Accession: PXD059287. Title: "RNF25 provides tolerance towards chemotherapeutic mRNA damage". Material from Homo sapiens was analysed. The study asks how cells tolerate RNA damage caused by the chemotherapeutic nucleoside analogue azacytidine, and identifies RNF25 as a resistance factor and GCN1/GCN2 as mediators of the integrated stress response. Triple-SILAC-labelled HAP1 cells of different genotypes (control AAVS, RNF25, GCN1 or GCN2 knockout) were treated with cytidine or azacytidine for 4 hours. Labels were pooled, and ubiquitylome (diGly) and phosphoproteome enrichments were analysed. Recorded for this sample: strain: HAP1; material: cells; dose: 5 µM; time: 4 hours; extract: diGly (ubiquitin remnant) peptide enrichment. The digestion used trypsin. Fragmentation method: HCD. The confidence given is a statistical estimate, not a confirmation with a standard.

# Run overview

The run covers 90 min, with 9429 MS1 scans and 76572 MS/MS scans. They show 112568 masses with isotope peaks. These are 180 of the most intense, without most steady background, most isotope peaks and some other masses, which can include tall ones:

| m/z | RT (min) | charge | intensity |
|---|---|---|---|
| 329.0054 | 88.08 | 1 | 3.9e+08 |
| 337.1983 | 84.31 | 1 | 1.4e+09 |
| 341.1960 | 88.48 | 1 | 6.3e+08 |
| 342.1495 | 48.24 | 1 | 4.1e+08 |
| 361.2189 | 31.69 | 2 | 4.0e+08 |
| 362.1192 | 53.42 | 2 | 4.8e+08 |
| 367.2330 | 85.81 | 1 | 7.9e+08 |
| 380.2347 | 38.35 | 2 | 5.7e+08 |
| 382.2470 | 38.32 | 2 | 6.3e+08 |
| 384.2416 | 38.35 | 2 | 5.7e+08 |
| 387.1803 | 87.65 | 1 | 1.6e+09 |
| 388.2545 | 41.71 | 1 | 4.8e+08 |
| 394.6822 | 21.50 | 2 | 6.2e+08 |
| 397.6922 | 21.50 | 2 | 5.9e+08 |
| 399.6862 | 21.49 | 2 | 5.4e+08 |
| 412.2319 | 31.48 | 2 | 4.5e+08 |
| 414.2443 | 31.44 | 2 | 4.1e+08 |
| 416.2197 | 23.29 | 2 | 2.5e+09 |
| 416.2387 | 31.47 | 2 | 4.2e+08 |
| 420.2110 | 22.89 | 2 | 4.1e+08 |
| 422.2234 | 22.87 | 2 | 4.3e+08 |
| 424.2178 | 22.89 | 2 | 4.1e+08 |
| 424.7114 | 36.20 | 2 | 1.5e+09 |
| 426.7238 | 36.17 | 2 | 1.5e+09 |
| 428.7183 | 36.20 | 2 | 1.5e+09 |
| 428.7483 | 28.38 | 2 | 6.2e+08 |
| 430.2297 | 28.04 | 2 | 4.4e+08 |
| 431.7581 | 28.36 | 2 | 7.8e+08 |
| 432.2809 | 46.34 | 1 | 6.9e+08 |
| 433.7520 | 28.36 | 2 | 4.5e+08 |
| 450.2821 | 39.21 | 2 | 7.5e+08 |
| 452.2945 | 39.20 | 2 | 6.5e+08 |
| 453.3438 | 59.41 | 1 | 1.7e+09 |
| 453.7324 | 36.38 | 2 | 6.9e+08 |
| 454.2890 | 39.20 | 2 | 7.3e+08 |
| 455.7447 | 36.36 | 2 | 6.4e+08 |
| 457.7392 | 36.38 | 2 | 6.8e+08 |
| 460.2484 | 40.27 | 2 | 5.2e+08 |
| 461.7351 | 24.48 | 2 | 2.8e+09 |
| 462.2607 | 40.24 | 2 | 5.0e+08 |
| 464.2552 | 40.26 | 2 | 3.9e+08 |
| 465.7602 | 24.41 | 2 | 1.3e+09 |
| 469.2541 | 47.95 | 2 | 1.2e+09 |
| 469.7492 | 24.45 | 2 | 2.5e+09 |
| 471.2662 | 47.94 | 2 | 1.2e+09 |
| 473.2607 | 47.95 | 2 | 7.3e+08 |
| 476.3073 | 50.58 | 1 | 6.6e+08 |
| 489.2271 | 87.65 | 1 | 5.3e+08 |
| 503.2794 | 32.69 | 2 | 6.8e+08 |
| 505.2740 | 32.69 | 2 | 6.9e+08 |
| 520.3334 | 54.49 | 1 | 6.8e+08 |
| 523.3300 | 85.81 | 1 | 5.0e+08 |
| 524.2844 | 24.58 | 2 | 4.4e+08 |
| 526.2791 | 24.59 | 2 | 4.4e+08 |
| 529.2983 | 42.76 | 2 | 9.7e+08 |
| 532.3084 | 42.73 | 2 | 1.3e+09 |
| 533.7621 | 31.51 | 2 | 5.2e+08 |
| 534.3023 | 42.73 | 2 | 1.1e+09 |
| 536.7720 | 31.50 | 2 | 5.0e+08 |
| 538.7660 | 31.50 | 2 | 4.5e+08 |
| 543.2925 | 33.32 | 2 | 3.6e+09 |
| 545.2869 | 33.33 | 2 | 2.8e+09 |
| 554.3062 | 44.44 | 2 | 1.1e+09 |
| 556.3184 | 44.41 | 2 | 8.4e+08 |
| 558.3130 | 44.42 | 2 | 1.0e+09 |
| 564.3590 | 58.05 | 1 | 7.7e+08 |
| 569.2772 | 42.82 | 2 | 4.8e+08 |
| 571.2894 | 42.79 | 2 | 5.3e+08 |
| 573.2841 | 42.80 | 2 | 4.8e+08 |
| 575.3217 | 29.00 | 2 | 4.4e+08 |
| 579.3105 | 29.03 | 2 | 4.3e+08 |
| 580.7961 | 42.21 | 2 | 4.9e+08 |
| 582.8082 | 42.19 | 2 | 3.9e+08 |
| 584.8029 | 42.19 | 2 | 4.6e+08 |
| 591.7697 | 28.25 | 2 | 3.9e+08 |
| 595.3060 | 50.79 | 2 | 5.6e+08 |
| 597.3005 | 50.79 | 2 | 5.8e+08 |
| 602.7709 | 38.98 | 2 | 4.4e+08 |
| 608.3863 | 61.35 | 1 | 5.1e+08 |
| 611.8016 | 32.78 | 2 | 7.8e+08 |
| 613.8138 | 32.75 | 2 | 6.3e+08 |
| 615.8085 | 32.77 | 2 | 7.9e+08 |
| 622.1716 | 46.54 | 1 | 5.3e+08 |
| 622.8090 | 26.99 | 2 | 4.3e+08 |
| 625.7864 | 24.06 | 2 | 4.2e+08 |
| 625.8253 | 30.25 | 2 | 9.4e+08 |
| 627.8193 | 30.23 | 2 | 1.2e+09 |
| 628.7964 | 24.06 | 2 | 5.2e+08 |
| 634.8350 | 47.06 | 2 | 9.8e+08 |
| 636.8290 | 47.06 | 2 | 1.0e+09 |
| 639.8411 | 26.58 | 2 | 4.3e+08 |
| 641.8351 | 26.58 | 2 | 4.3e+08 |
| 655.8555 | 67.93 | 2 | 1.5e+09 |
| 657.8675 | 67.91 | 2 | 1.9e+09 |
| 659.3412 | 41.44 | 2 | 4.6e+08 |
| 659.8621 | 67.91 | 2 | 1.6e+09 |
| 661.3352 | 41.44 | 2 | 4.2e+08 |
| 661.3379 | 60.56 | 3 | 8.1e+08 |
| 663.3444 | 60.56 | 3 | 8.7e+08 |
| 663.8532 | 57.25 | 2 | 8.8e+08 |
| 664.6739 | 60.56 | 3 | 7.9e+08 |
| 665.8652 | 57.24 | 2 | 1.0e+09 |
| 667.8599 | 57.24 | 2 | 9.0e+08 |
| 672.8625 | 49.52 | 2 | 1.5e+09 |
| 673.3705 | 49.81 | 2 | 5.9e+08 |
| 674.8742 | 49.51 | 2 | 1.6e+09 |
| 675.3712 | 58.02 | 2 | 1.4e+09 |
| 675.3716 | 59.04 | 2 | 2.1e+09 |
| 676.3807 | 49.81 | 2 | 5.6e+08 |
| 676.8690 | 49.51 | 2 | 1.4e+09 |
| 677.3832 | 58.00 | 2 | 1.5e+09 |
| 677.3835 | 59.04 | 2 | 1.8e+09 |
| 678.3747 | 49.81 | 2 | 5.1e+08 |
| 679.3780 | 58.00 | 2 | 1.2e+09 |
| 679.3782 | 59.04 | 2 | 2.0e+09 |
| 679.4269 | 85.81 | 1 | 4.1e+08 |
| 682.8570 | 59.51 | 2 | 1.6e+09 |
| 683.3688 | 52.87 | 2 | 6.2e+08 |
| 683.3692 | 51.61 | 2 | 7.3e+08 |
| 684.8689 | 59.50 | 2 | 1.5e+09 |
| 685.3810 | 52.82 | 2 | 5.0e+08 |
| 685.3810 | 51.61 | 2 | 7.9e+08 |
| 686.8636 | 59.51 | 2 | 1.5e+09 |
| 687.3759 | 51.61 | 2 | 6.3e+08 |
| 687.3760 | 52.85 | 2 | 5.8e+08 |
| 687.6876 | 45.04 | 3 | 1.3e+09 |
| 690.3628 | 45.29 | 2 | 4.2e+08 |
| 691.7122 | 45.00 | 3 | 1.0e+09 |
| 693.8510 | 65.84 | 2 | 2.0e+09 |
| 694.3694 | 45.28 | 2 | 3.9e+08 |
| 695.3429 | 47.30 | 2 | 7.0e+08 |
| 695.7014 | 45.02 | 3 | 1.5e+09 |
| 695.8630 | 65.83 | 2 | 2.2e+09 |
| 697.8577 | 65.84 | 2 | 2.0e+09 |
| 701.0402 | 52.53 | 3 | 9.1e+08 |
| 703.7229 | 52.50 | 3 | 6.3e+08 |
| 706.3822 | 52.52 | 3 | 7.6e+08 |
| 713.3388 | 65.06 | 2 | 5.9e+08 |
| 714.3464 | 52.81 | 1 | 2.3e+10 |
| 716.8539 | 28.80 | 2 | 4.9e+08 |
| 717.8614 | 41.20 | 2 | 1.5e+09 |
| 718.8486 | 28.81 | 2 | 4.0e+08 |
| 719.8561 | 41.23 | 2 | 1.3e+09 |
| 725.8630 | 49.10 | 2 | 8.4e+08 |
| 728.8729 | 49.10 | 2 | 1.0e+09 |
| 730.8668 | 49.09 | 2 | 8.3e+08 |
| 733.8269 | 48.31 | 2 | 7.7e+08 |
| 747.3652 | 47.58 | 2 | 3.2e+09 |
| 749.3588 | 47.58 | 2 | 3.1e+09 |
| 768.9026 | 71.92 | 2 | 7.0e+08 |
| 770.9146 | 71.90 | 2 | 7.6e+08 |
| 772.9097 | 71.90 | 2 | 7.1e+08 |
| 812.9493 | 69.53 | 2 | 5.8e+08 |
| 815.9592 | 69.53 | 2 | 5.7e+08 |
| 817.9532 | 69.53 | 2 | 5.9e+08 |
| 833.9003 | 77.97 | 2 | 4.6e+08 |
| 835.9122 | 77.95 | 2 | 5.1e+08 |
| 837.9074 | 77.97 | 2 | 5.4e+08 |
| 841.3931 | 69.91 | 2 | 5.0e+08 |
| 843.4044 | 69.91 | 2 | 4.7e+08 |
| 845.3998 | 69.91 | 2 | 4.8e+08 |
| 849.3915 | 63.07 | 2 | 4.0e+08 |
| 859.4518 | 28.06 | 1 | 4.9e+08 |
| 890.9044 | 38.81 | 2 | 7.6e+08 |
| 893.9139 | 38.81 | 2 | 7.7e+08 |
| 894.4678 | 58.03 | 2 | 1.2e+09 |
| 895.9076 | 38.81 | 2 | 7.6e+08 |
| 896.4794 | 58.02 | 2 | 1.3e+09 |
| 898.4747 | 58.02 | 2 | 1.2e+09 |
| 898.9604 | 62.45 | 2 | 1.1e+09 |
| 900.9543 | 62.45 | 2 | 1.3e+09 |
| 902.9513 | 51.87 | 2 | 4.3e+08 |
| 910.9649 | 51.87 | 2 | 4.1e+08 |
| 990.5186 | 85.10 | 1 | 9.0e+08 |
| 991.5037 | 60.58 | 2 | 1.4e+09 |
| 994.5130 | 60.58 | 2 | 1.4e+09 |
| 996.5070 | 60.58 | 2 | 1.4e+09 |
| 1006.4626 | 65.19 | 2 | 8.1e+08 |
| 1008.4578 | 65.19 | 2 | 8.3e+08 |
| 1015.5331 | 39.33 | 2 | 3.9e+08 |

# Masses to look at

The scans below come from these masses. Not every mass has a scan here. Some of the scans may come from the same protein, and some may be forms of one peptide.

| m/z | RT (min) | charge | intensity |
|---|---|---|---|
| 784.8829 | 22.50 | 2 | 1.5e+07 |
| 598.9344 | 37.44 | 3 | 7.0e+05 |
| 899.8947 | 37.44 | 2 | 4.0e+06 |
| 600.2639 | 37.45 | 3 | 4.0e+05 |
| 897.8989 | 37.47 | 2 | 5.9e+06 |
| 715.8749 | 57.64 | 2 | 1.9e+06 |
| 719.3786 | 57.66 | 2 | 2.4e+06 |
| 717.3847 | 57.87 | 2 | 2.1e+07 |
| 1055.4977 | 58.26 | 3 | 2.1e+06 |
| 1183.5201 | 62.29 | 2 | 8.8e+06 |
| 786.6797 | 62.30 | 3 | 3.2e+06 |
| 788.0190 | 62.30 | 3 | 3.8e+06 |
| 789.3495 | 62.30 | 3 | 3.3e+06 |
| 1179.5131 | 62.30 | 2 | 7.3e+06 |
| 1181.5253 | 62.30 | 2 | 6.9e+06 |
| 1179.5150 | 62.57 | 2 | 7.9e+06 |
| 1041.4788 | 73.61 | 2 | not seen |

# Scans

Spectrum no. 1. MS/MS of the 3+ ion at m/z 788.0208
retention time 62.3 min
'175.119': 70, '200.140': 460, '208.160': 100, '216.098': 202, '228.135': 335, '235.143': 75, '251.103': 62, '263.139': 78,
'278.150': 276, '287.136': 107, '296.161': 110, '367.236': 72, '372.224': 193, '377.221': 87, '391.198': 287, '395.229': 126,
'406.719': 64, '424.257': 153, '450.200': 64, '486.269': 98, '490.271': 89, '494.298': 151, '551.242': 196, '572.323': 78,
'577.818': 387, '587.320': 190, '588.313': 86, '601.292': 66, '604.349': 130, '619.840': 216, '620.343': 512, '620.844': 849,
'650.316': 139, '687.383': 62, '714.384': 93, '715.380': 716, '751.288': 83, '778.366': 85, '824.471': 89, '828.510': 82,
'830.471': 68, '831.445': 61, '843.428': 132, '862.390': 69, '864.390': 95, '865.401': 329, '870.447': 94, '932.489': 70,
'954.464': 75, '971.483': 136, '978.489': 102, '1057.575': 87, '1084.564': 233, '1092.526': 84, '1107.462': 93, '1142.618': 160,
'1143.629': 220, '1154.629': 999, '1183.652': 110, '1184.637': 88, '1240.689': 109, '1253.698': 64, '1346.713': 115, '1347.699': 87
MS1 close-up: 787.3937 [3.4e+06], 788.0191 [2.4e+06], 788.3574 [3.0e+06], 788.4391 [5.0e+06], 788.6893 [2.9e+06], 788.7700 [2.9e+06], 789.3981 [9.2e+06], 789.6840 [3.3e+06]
Best candidate: TGGAYGEDLGADYNLSQVC[+125.0477]DGK[+4.0251]
Est. probability: 90%
Protein: Fatty acid synthase (FASN, P49327)
Identified fragments: {"y2+": 208.160, "b3+": 216.098, "b4+": 287.136, "b5+": 450.200, "y4+": 551.242, "y5+": 650.316, "b8+": 751.288, "y6+": 778.366, "b9+": 864.390, "y7+": 865.401, "y8+": 978.489, "y9+": 1092.526, "b12+": 1107.462}

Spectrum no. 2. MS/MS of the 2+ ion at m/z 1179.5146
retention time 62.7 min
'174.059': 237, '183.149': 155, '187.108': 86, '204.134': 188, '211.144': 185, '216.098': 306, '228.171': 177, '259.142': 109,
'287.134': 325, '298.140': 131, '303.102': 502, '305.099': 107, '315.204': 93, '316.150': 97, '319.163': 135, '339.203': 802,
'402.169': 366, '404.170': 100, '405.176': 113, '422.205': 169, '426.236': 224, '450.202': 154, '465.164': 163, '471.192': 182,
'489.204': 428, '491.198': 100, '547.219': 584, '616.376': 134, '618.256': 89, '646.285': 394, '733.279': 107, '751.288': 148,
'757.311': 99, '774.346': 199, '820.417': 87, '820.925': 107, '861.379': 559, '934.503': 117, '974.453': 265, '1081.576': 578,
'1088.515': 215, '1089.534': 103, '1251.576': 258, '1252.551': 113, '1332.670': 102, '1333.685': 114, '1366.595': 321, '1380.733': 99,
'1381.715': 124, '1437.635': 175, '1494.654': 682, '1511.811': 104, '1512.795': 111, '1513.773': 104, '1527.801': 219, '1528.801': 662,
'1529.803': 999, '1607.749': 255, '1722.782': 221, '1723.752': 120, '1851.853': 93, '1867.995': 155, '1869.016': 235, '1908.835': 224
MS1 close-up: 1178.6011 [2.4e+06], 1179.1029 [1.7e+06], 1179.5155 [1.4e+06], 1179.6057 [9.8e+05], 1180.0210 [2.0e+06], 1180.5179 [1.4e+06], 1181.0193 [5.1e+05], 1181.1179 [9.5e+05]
Relative to scan 1, the neutral mass is about 4.03 Da lighter. Shared peaks include that scan's b3+, b4+, b5+ and b8+. Shifted by that mass: scan 1's y2+ to 204.134, y4+ to 547.219, y5+ to 646.285, y6+ to 774.346, y7+ to 861.379.
Best candidate: TGGAYGEDLGADYNLSQVC[+125.0477]DGK
Est. probability: 90%
Protein: Fatty acid synthase (FASN, P49327)
Identified fragments: {"y2-NH3+": 187.108, "y2+": 204.134, "b3+": 216.098, "a4+": 259.142, "b4+": 287.134, "y3+": 319.163, "a5+": 422.205, "b5+": 450.202, "internal YGED": 465.164, "b6-H2O+": 489.204, "y4+": 547.219, "b7-H2O+": 618.256, "y5+": 646.285, "b8-H2O+": 733.279, "b8+": 751.288, "y6-NH3+": 757.311, "y6+": 774.346, "y7+": 861.379, "y8+": 974.453, "y9+": 1088.515, "y10+": 1251.576, "y11+": 1366.595, "y12+": 1437.635, "y13+": 1494.654, "y14+": 1607.749, "y15+": 1722.782, "y17+": 1908.835}

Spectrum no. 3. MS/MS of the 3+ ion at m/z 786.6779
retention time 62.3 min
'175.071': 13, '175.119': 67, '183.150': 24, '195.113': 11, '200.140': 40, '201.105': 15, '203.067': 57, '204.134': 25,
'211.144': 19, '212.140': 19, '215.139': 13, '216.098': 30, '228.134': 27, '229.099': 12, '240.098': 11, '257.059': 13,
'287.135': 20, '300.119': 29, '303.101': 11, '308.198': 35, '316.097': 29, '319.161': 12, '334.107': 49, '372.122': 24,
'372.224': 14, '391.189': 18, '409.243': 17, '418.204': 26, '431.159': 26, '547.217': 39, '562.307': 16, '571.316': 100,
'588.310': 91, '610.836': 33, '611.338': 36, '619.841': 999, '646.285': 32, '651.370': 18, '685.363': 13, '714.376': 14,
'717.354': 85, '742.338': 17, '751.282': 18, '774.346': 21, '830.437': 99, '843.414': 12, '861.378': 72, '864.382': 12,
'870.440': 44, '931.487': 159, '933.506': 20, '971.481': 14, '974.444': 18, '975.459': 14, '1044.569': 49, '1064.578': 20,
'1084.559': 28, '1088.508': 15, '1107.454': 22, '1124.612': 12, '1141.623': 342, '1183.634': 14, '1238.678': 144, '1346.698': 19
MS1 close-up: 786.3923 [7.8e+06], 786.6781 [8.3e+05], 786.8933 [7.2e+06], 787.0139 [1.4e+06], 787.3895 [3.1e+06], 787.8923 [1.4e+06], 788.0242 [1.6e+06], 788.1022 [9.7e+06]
The same neutral mass as scan 2, in a different charge state and at about the same time. Shared peaks include that scan's b8+, y2+, y3+, y4+, y5+, y6+, y7+ and y9+.
Best candidate: TGGAYGEDLGADYNLSQVC[+125.0477]DGK
Est. probability: 90%
Protein: Fatty acid synthase (FASN, P49327)
Identified fragments: {"y2+": 204.134, "b3+": 216.098, "b4+": 287.135, "y3+": 319.161, "y4+": 547.217, "y5+": 646.285, "b8+": 751.282, "y6+": 774.346, "y7+": 861.378, "b9+": 864.382, "y9+": 1088.508, "b12+": 1107.454}
Likely interfering peptide: NIYVLQELDNPGAK/2 at m/z 787.42, with b2+ 228.134, y4+ 372.224, y7+ 714.376, y9+ 971.481, y10+ 1084.559, y11+ 1183.634, y12+ 1346.698

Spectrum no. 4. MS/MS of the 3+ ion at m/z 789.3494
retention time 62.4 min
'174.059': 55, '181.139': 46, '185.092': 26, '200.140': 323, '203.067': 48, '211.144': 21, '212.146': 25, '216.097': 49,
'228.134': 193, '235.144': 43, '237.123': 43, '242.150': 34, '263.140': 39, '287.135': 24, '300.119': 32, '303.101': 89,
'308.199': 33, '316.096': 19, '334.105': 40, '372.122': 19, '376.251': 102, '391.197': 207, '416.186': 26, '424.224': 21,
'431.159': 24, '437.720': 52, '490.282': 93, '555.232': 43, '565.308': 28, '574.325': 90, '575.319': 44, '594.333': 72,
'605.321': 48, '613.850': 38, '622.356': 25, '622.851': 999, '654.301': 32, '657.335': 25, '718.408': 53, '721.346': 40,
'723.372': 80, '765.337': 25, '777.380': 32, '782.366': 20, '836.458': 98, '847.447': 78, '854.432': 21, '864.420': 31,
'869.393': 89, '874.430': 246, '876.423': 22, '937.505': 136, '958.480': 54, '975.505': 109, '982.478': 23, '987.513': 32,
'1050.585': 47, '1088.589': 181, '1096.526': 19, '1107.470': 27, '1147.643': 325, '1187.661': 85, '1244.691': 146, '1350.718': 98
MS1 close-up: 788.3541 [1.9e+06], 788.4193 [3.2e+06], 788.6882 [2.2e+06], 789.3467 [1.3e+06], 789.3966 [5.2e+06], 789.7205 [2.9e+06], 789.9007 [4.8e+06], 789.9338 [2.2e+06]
Relative to scan 2, this peptide measures about 8.01 Da heavier. The peaks in common include scan 2's b3+ and b4+. Shifted by that mass: that scan's y2+ to 212.146, y4+ to 555.232, y5+ to 654.301, y6+ to 782.366, y7+ to 869.393.
Best candidate: TGGAYGEDLGADYNLSQVC[+125.0477]DGK[+8.0142]
Est. probability: 90%
Protein: Fatty acid synthase (FASN, P49327)
Identified fragments: {"y2+": 212.146, "b3+": 216.097, "b4+": 287.135, "y4+": 555.232, "y5+": 654.301, "y6-NH3+": 765.337, "y6+": 782.366, "y7+": 869.393, "y8+": 982.478, "y9+": 1096.526, "b12+": 1107.470}

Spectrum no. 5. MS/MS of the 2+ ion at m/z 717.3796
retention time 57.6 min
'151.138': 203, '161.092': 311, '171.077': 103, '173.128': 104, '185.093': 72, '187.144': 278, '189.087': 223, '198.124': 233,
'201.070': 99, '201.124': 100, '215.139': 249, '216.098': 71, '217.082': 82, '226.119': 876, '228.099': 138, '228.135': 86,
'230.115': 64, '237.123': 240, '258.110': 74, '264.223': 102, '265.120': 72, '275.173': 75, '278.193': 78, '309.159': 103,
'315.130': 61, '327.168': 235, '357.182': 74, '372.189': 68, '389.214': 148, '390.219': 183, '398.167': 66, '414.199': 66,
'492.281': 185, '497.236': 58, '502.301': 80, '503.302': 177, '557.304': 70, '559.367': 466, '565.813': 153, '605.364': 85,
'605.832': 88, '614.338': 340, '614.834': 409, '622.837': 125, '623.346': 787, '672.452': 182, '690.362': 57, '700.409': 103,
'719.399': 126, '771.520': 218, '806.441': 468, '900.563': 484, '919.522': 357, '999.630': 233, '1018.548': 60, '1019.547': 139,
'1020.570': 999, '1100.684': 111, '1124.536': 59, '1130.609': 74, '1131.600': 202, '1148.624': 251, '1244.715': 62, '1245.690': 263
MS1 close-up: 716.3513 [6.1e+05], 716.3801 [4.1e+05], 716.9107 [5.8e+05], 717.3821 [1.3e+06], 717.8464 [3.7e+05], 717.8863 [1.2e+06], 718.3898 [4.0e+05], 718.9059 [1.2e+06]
Best candidate: TSPQTLSNLC[+125.0477]LK[+4.0251]
Est. probability: 90%
Protein: Protein argonaute-4 (AGO4, Q9HCK5) (or a close relative)
Identified fragments: {"y1+": 151.138, "a2+": 161.092, "b2-H2O+": 171.077, "internal LS-CO": 173.128, "internal SP": 185.093, "internal TL-CO": 187.144, "b2+": 189.087, "internal PQ-CO": 198.124, "internal LS": 201.124, "internal TL": 215.139, "internal PQ": 226.119, "internal NL": 228.135, "internal QT": 230.115, "y2+": 264.223, "internal PQT-H2O": 309.159, "internal PQT": 327.168, "b4+": 414.199, "y3+": 492.281, "b5-H2O+": 497.236, "y9-H2O++": 565.813, "y4+": 605.364, "y10-H2O++": 614.338, "y10-NH3++": 614.834, "y10++": 623.346, "y5+": 719.399, "y6+": 806.441, "y7+": 919.522, "y8+": 1020.570, "y9-H2O+": 1130.609, "y9-NH3+": 1131.600, "y9+": 1148.624, "y10+": 1245.690}

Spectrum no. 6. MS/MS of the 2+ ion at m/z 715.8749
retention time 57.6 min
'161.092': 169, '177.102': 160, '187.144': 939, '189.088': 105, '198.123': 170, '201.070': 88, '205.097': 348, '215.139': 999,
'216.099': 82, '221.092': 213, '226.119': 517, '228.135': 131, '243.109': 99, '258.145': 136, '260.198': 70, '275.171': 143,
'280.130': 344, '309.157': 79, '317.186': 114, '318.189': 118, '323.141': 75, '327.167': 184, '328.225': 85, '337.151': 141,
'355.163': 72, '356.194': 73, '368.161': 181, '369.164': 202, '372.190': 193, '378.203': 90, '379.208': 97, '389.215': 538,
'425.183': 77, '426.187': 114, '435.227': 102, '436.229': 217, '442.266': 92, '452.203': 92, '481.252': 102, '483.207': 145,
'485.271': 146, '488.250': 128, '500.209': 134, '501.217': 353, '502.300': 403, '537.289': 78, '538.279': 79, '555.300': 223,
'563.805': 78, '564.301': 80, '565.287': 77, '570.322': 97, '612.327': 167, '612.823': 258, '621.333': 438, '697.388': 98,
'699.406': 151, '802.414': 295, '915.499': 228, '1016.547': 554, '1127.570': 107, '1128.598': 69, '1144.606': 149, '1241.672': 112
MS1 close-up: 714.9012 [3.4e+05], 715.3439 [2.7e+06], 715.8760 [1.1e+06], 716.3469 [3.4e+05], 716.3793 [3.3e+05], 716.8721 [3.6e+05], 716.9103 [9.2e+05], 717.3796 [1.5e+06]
Best candidate: TSPQTLSNLC[+125.0477]LK at M+1
Est. probability: 90%
Protein: Protein argonaute-4 (AGO4, Q9HCK5) (or a close relative)
Identified fragments: {"a2+": 161.092, "b2+": 189.088, "a3+": 258.145, "y2+": 260.198, "internal PQT-H2O": 309.157, "internal PQT": 327.167, "y3+": 488.250, "y9-H2O++": 563.805, "y10-H2O++": 612.327, "y10-NH3++": 612.823, "y10++": 621.333, "y6+": 802.414, "y7+": 915.499, "y8+": 1016.547, "y9-NH3+": 1127.570, "y9+": 1144.606}

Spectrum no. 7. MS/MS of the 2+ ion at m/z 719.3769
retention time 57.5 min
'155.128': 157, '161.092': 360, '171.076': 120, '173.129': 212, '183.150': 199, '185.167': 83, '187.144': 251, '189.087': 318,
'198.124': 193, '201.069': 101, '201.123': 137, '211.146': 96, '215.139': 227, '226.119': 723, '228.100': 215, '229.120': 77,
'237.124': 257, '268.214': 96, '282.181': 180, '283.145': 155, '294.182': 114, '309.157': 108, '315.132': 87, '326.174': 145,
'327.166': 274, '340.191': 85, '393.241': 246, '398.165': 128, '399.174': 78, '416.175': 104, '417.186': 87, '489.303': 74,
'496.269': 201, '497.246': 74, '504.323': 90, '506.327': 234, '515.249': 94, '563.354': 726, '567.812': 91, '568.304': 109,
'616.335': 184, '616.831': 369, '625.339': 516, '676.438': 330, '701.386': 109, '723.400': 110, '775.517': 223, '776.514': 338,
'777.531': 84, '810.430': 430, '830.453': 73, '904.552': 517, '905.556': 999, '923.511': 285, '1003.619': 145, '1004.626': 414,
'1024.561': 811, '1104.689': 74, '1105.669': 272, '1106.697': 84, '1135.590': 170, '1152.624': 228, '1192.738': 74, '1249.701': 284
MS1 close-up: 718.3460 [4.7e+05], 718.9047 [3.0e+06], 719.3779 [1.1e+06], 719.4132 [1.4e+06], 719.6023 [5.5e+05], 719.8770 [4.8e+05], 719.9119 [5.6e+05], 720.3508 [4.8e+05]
Against scan 5, the neutral mass is about 3.99 Da heavier. Recurring here: scan 5's b2+. Shifted by that mass: that scan's y1+ to 155.128, y2+ to 268.214, y3+ to 496.269, y5+ to 723.400, y6+ to 810.430.
Best candidate: TSPQTLSNLC[+125.0477]LK[+8.0142]
Est. probability: 90%
Protein: Protein argonaute-4 (AGO4, Q9HCK5) (or a close relative)
Identified fragments: {"y1+": 155.128, "a2+": 161.092, "b2-H2O+": 171.076, "b2+": 189.087, "y2+": 268.214, "internal PQT-H2O": 309.157, "internal PQT": 327.166, "y3+": 496.269, "b5+": 515.249, "y9-H2O++": 567.812, "y9-NH3++": 568.304, "y10-H2O++": 616.335, "y10-NH3++": 616.831, "y10++": 625.339, "y5+": 723.400, "y6+": 810.430, "y7+": 923.511, "y8+": 1024.561, "y9-NH3+": 1135.590, "y9+": 1152.624}

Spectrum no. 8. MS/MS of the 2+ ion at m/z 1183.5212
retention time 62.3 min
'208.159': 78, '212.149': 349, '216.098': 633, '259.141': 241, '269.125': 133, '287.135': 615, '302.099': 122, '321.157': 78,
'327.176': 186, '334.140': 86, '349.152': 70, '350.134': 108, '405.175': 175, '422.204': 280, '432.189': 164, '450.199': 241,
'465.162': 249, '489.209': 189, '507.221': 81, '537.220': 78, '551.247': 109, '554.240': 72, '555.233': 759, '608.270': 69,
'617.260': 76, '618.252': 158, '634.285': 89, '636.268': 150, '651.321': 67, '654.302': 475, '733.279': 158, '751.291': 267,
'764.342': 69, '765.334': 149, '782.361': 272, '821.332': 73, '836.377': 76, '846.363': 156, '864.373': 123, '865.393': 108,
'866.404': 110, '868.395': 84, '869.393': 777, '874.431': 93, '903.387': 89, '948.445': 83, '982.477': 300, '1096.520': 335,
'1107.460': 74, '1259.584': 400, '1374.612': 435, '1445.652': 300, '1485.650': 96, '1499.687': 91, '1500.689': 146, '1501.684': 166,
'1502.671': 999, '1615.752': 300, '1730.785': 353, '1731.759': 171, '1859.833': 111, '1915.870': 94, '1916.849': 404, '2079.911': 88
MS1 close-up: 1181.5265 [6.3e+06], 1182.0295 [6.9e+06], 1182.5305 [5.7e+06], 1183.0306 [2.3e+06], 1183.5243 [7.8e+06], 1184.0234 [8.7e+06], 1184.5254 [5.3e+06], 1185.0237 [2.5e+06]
Same neutral mass as scan 4, at another charge and at about the same time. Shared peaks include scan 4's b12+, y2+, y4+, y5+, y6+, y7+, y8+ and y9+.
Best candidate: TGGAYGEDLGADYNLSQVC[+125.0477]DGK[+8.0142]
Est. probability: 90%
Protein: Fatty acid synthase (FASN, P49327)
Identified fragments: {"y2+": 212.149, "b3+": 216.098, "a4+": 259.141, "b4-H2O+": 269.125, "b4+": 287.135, "internal GED": 302.099, "y3+": 327.176, "internal GGAY": 349.152, "internal YGE": 350.134, "a5+": 422.204, "b5-H2O+": 432.189, "b5+": 450.199, "internal YGED": 465.162, "b6-H2O+": 489.209, "b6+": 507.221, "y4-H2O+": 537.220, "y4+": 555.233, "a7+": 608.270, "b7-H2O+": 618.252, "b7+": 636.268, "y5+": 654.302, "b8-H2O+": 733.279, "b8+": 751.291, "y6-NH3+": 765.334, "y6+": 782.361, "a9+": 836.377, "b9-H2O+": 846.363, "b9+": 864.373, "y7+": 869.393, "b10-H2O+": 903.387, "y8+": 982.477, "y9+": 1096.520, "b12+": 1107.460, "y10+": 1259.584, "y11+": 1374.612, "y12+": 1445.652, "y13-NH3+": 1485.650, "y13+": 1502.671, "y14+": 1615.752, "y15+": 1730.785, "y16+": 1859.833, "y17+": 1916.849, "y18+": 2079.911}

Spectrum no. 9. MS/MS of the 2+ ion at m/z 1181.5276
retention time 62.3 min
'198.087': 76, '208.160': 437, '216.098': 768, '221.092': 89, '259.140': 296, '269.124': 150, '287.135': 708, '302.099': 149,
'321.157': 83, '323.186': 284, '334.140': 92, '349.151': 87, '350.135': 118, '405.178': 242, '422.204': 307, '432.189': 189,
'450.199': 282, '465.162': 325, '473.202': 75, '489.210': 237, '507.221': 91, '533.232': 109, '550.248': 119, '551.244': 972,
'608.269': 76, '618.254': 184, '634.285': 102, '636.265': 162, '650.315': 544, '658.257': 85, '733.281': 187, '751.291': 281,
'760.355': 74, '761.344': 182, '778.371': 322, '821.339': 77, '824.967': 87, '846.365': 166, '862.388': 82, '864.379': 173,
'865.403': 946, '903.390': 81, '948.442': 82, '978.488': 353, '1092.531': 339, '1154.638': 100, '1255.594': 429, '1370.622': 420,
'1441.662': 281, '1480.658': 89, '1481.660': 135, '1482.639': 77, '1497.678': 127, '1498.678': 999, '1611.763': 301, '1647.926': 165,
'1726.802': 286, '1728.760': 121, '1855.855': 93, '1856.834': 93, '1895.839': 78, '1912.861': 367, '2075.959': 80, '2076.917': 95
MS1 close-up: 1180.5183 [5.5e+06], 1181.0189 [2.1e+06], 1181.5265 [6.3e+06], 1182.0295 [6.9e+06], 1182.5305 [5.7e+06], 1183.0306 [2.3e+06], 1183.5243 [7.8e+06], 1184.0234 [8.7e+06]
The same neutral mass as scan 1, in a different charge state and at about the same time. Shared peaks include that scan's b9+, y2+, y4+, y5+, y6+, y7+, y8+ and y9+.
Best candidate: TGGAYGEDLGADYNLSQVC[+125.0477]DGK[+4.0251]
Est. probability: 90%
Protein: Fatty acid synthase (FASN, P49327)
Identified fragments: {"b3-H2O+": 198.087, "y2+": 208.160, "b3+": 216.098, "internal YG": 221.092, "a4+": 259.140, "b4-H2O+": 269.124, "b4+": 287.135, "internal GED": 302.099, "y3+": 323.186, "internal GGAY": 349.151, "internal YGE": 350.135, "a5+": 422.204, "b5-H2O+": 432.189, "b5+": 450.199, "internal YGED": 465.162, "b6-H2O+": 489.210, "b6+": 507.221, "y4-H2O+": 533.232, "y4+": 551.244, "a7+": 608.269, "b7-H2O+": 618.254, "b7+": 636.265, "y5+": 650.315, "b8-H2O+": 733.281, "b8+": 751.291, "y6-H2O+": 760.355, "y6-NH3+": 761.344, "y6+": 778.371, "b9-H2O+": 846.365, "b9+": 864.379, "y7+": 865.403, "b10-H2O+": 903.390, "y8+": 978.488, "y9+": 1092.531, "y10+": 1255.594, "y11+": 1370.622, "y12+": 1441.662, "y13-H2O+": 1480.658, "y13-NH3+": 1481.660, "y13+": 1498.678, "y14+": 1611.763, "y15+": 1726.802, "y17-NH3+": 1895.839, "y17+": 1912.861}

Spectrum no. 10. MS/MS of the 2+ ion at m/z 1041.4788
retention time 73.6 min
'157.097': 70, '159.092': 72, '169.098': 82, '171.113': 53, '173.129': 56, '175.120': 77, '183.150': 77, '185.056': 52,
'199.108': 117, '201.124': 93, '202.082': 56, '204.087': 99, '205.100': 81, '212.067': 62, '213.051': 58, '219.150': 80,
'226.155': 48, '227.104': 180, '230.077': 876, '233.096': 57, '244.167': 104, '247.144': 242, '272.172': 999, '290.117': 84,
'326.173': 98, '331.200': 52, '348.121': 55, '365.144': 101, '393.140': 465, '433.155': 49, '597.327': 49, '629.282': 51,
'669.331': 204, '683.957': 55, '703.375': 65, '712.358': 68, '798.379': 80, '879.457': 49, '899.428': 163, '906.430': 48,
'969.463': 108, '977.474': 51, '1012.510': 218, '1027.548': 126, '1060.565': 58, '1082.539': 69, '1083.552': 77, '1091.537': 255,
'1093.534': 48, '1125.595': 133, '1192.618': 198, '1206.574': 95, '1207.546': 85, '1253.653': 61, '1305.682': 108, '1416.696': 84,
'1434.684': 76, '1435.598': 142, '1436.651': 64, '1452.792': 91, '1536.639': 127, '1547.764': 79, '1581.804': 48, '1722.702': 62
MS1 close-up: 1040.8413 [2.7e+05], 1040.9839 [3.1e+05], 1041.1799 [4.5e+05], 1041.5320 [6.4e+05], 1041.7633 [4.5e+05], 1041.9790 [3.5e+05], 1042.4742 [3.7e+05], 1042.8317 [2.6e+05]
Best candidate: VFIWTC[+125.0477]DDASSNTWSPK
Est. probability: 90%
Protein: Protein SEC13 homolog (SEC13, P55735)
Identified fragments: {"immonium W": 159.092, "a2+": 219.150, "y2-H2O+": 226.155, "y2+": 244.167, "b2+": 247.144, "y3+": 331.200, "y8+": 906.430, "y9+": 977.474, "y11+": 1207.546, "y12+": 1435.598, "y13+": 1536.639, "y14+": 1722.702}

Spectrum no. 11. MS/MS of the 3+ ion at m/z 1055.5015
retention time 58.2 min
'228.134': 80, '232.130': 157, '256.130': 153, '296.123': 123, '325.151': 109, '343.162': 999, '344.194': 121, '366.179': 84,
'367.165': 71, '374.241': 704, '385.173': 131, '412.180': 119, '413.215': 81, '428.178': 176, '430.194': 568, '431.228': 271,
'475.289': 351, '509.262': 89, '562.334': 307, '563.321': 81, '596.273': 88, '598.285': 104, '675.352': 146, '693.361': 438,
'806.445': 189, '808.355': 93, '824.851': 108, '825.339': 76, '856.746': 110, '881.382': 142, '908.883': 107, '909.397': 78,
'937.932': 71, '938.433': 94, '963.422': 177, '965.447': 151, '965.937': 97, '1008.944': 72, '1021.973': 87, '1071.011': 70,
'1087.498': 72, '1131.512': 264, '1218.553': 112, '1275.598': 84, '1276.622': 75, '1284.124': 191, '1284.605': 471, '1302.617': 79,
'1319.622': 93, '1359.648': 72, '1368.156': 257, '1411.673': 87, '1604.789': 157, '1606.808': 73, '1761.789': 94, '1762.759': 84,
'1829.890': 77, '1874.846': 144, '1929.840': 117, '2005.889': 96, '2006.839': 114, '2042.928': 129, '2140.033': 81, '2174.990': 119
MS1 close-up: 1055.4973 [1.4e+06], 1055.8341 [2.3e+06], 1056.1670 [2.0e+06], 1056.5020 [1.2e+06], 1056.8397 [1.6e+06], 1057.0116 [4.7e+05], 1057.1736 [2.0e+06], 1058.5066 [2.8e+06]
Best candidate: DVQSPAPSENPDVSHPEEESNIIMSTK[+114.0429]L
Est. probability: 90%
Protein: Thiamine transporter 2 (SLC19A3, Q9BZV2)
Identified fragments: {"internal VQ": 228.134, "internal SPA": 256.130, "b3-H2O+": 325.151, "b3+": 343.162, "internal TK[+114.0429]": 344.194, "y2+": 374.241, "internal APSE": 385.173, "b4-H2O+": 412.180, "internal STK[+114.0429]-H2O": 413.215, "internal PSEN": 428.178, "b4+": 430.194, "internal STK[+114.0429]": 431.228, "y3+": 475.289, "internal PAPSEN": 596.273, "b6+": 598.285, "y5-H2O+": 675.352, "y5+": 693.361, "y6+": 806.445, "y22-NH3++": 1275.598, "y23++": 1319.622, "y24++": 1368.156, "y25++": 1411.673, "y13+": 1604.789, "y18+": 2140.033}

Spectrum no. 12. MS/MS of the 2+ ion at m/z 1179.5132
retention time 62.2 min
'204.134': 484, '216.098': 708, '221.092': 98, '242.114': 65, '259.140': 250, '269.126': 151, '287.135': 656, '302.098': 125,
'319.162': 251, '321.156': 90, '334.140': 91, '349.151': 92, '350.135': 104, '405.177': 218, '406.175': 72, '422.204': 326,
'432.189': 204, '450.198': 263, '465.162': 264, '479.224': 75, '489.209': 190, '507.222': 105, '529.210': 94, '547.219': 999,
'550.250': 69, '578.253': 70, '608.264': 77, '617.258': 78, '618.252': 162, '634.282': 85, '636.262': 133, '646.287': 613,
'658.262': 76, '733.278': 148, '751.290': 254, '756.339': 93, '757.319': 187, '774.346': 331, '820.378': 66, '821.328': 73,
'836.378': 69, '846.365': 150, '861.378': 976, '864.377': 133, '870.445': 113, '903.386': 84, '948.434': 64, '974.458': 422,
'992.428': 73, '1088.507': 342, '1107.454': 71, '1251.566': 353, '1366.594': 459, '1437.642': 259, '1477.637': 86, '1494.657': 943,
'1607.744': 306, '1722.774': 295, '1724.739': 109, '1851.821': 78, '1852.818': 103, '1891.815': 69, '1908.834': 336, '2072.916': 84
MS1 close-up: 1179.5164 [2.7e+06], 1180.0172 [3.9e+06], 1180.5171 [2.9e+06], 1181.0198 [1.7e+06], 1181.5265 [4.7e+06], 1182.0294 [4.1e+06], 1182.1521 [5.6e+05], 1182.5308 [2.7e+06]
Same neutral mass as scan 3, in a different charge state and at about the same time. The peaks in common include scan 3's b12+, y2+, y3+, y4+, y5+, y6+, y7+ and y9+.
Best candidate: TGGAYGEDLGADYNLSQVC[+125.0477]DGK
Est. probability: 90%
Protein: Fatty acid synthase (FASN, P49327)
Identified fragments: {"y2+": 204.134, "b3+": 216.098, "internal YG": 221.092, "a4+": 259.140, "b4-H2O+": 269.126, "b4+": 287.135, "internal GED": 302.098, "y3+": 319.162, "internal GGAY": 349.151, "internal YGE": 350.135, "a5+": 422.204, "b5-H2O+": 432.189, "b5+": 450.198, "internal YGED": 465.162, "a6+": 479.224, "b6-H2O+": 489.209, "b6+": 507.222, "y4-H2O+": 529.210, "y4+": 547.219, "a7+": 608.264, "b7-H2O+": 618.252, "b7+": 636.262, "y5+": 646.287, "b8-H2O+": 733.278, "b8+": 751.290, "y6-H2O+": 756.339, "y6-NH3+": 757.319, "y6+": 774.346, "a9+": 836.378, "b9-H2O+": 846.365, "y7+": 861.378, "b9+": 864.377, "b10-H2O+": 903.386, "y8+": 974.458, "b11+": 992.428, "y9+": 1088.507, "b12+": 1107.454, "y10+": 1251.566, "y11+": 1366.594, "y12+": 1437.642, "y13-NH3+": 1477.637, "y13+": 1494.657, "y14+": 1607.744, "y15+": 1722.774, "y16+": 1851.821, "y16+ isotope": 1852.818, "y17-NH3+": 1891.815, "y17+": 1908.834}

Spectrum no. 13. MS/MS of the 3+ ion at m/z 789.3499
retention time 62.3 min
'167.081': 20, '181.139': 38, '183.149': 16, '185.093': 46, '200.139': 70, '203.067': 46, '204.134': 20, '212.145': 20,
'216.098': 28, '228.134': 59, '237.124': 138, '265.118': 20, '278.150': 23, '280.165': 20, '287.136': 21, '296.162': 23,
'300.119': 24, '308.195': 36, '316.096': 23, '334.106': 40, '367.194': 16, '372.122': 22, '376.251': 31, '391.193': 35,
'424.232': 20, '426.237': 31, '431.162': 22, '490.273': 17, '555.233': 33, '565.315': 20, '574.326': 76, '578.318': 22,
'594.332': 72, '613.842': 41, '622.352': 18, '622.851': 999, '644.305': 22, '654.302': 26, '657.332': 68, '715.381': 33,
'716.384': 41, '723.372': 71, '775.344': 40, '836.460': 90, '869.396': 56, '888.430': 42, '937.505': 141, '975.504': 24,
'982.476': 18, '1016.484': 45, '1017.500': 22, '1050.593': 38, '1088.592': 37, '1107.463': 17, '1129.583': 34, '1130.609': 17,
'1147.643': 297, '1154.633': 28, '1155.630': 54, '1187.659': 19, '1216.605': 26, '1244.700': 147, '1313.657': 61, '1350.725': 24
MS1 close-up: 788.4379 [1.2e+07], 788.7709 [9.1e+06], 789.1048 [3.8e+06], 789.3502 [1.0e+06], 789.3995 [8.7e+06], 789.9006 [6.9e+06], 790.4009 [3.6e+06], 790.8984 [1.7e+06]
Same neutral mass as scan 8, in a different charge state and at about the same time. Shared peaks include scan 8's b3+, b4+, b12+, y4+, y5+, y7+ and y8+.
Best candidate: TGGAYGEDLGADYNLSQVC[+125.0477]DGK[+8.0142]
Est. probability: 90%
Protein: Fatty acid synthase (FASN, P49327)
Identified fragments: {"b3+": 216.098, "b4+": 287.136, "y4+": 555.233, "y5+": 654.302, "y7+": 869.396, "y8+": 982.476, "b12+": 1107.463}

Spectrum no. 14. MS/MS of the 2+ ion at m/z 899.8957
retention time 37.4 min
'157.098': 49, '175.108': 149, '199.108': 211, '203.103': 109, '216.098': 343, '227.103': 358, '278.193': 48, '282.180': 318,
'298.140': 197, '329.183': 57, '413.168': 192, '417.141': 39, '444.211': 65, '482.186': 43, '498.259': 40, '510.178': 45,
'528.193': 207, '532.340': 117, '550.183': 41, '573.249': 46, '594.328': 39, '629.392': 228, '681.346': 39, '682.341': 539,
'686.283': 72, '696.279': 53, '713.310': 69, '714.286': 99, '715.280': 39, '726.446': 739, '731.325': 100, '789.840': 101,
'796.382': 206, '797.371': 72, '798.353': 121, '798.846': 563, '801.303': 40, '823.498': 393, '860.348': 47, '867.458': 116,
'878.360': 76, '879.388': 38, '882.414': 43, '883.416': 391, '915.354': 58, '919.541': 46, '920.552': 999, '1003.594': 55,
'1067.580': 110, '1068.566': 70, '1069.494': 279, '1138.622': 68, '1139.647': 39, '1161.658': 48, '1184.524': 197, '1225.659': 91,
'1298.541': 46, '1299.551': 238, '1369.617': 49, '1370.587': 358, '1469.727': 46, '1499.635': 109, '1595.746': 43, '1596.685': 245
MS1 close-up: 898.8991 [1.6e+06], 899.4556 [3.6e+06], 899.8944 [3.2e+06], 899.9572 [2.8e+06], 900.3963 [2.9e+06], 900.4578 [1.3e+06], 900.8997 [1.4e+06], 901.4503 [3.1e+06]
Best candidate: TTPEADDWSNPSSEPR[+10.0083]
Est. probability: 99%
Protein: [Pyruvate dehydrogenase (acetyl-transferring)] kinase isozyme 3, mitochondrial (PDK3, Q15120)
Identified fragments: {"a2+": 175.108, "b2+": 203.103, "y2+": 282.180, "internal PEA": 298.140, "internal PEAD": 413.168, "internal DDW": 417.141, "y4+": 498.259, "internal PEADD": 528.193, "y6+": 682.341, "y14-H2O++": 789.840, "y7+": 796.382, "y14++": 798.846, "y8+": 883.416, "y9+": 1069.494, "y10+": 1184.524, "y11+": 1299.551, "y12+": 1370.587, "y13+": 1499.635, "y14+": 1596.685}

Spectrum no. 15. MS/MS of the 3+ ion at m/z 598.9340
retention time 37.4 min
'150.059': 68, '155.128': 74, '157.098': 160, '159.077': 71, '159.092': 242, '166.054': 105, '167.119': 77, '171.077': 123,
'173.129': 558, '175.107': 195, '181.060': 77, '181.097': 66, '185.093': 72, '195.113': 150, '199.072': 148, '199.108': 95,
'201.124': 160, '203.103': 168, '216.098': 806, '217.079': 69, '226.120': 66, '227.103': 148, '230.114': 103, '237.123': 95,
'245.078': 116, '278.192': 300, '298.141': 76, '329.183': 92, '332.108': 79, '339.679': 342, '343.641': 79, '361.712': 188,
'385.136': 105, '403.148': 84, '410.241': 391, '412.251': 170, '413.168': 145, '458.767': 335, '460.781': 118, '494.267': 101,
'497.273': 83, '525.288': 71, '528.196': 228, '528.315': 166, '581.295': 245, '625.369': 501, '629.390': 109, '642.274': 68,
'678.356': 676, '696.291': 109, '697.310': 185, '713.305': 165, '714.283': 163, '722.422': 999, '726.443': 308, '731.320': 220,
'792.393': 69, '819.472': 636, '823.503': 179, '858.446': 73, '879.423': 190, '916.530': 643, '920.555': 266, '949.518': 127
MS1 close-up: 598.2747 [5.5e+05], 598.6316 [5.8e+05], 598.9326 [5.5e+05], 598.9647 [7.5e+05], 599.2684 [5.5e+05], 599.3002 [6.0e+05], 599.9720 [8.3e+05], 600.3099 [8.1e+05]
Compared with scan 14, the neutral mass is about 4.00 Da lighter. Recurring here: scan 14's b2+. Moved by the same mass: scan 14's y2+ to 278.192, y4+ to 494.267, y6+ to 678.356, y7+ to 792.393, y8+ to 879.423.
Best candidate: TTPEADDWSNPSSEPR[+6.0201]
Est. probability: 90%
Protein: [Pyruvate dehydrogenase (acetyl-transferring)] kinase isozyme 3, mitochondrial (PDK3, Q15120)
Identified fragments: {"immonium W": 159.092, "a2+": 175.107, "b2-H2O+": 185.093, "y3-H2O++": 195.113, "b2+": 203.103, "y2+": 278.192, "internal PEA": 298.141, "y6++": 339.679, "internal PEAD": 413.168, "y4+": 494.267, "internal PEADD": 528.196, "y5+": 581.295, "y6+": 678.356, "y7+": 792.393, "y8+": 879.423}

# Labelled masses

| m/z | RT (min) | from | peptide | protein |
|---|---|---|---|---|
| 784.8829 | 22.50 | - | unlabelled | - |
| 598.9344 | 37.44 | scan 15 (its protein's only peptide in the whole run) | TTPEADDWSNPSSEPR[+6.0201] | PDK3 (rests on one peptide) |
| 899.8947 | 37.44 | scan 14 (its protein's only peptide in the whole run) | TTPEADDWSNPSSEPR[+10.0083] | PDK3 (rests on one peptide) |
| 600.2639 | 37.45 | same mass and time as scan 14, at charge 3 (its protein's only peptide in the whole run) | TTPEADDWSNPSSEPR[+10.0083] | PDK3 (rests on one peptide) |
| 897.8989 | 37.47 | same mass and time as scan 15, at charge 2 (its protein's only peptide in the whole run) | TTPEADDWSNPSSEPR[+6.0201] | PDK3 (rests on one peptide) |
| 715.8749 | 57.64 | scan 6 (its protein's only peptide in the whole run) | TSPQTLSNLC[+125.0477]LK at M+1 | AGO4 (or a close relative) (rests on one peptide) |
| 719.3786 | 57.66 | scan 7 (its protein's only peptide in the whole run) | TSPQTLSNLC[+125.0477]LK[+8.0142] | AGO4 (or a close relative) (rests on one peptide) |
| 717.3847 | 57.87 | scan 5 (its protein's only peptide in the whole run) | TSPQTLSNLC[+125.0477]LK[+4.0251] | AGO4 (or a close relative) (rests on one peptide) |
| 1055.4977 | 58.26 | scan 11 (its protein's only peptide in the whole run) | DVQSPAPSENPDVSHPEEESNIIMSTK[+114.0429]L | SLC19A3 (rests on one peptide) |
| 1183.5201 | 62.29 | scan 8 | TGGAYGEDLGADYNLSQVC[+125.0477]DGK[+8.0142] | FASN |
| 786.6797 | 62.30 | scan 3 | TGGAYGEDLGADYNLSQVC[+125.0477]DGK | FASN |
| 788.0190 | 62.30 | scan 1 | TGGAYGEDLGADYNLSQVC[+125.0477]DGK[+4.0251] | FASN |
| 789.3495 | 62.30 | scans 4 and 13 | TGGAYGEDLGADYNLSQVC[+125.0477]DGK[+8.0142] | FASN |
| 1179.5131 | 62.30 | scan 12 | TGGAYGEDLGADYNLSQVC[+125.0477]DGK | FASN |
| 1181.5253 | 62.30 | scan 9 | TGGAYGEDLGADYNLSQVC[+125.0477]DGK[+4.0251] | FASN |
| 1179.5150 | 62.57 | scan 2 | TGGAYGEDLGADYNLSQVC[+125.0477]DGK | FASN |
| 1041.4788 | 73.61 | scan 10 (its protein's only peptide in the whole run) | VFIWTC[+125.0477]DDASSNTWSPK | SEC13 (rests on one peptide) |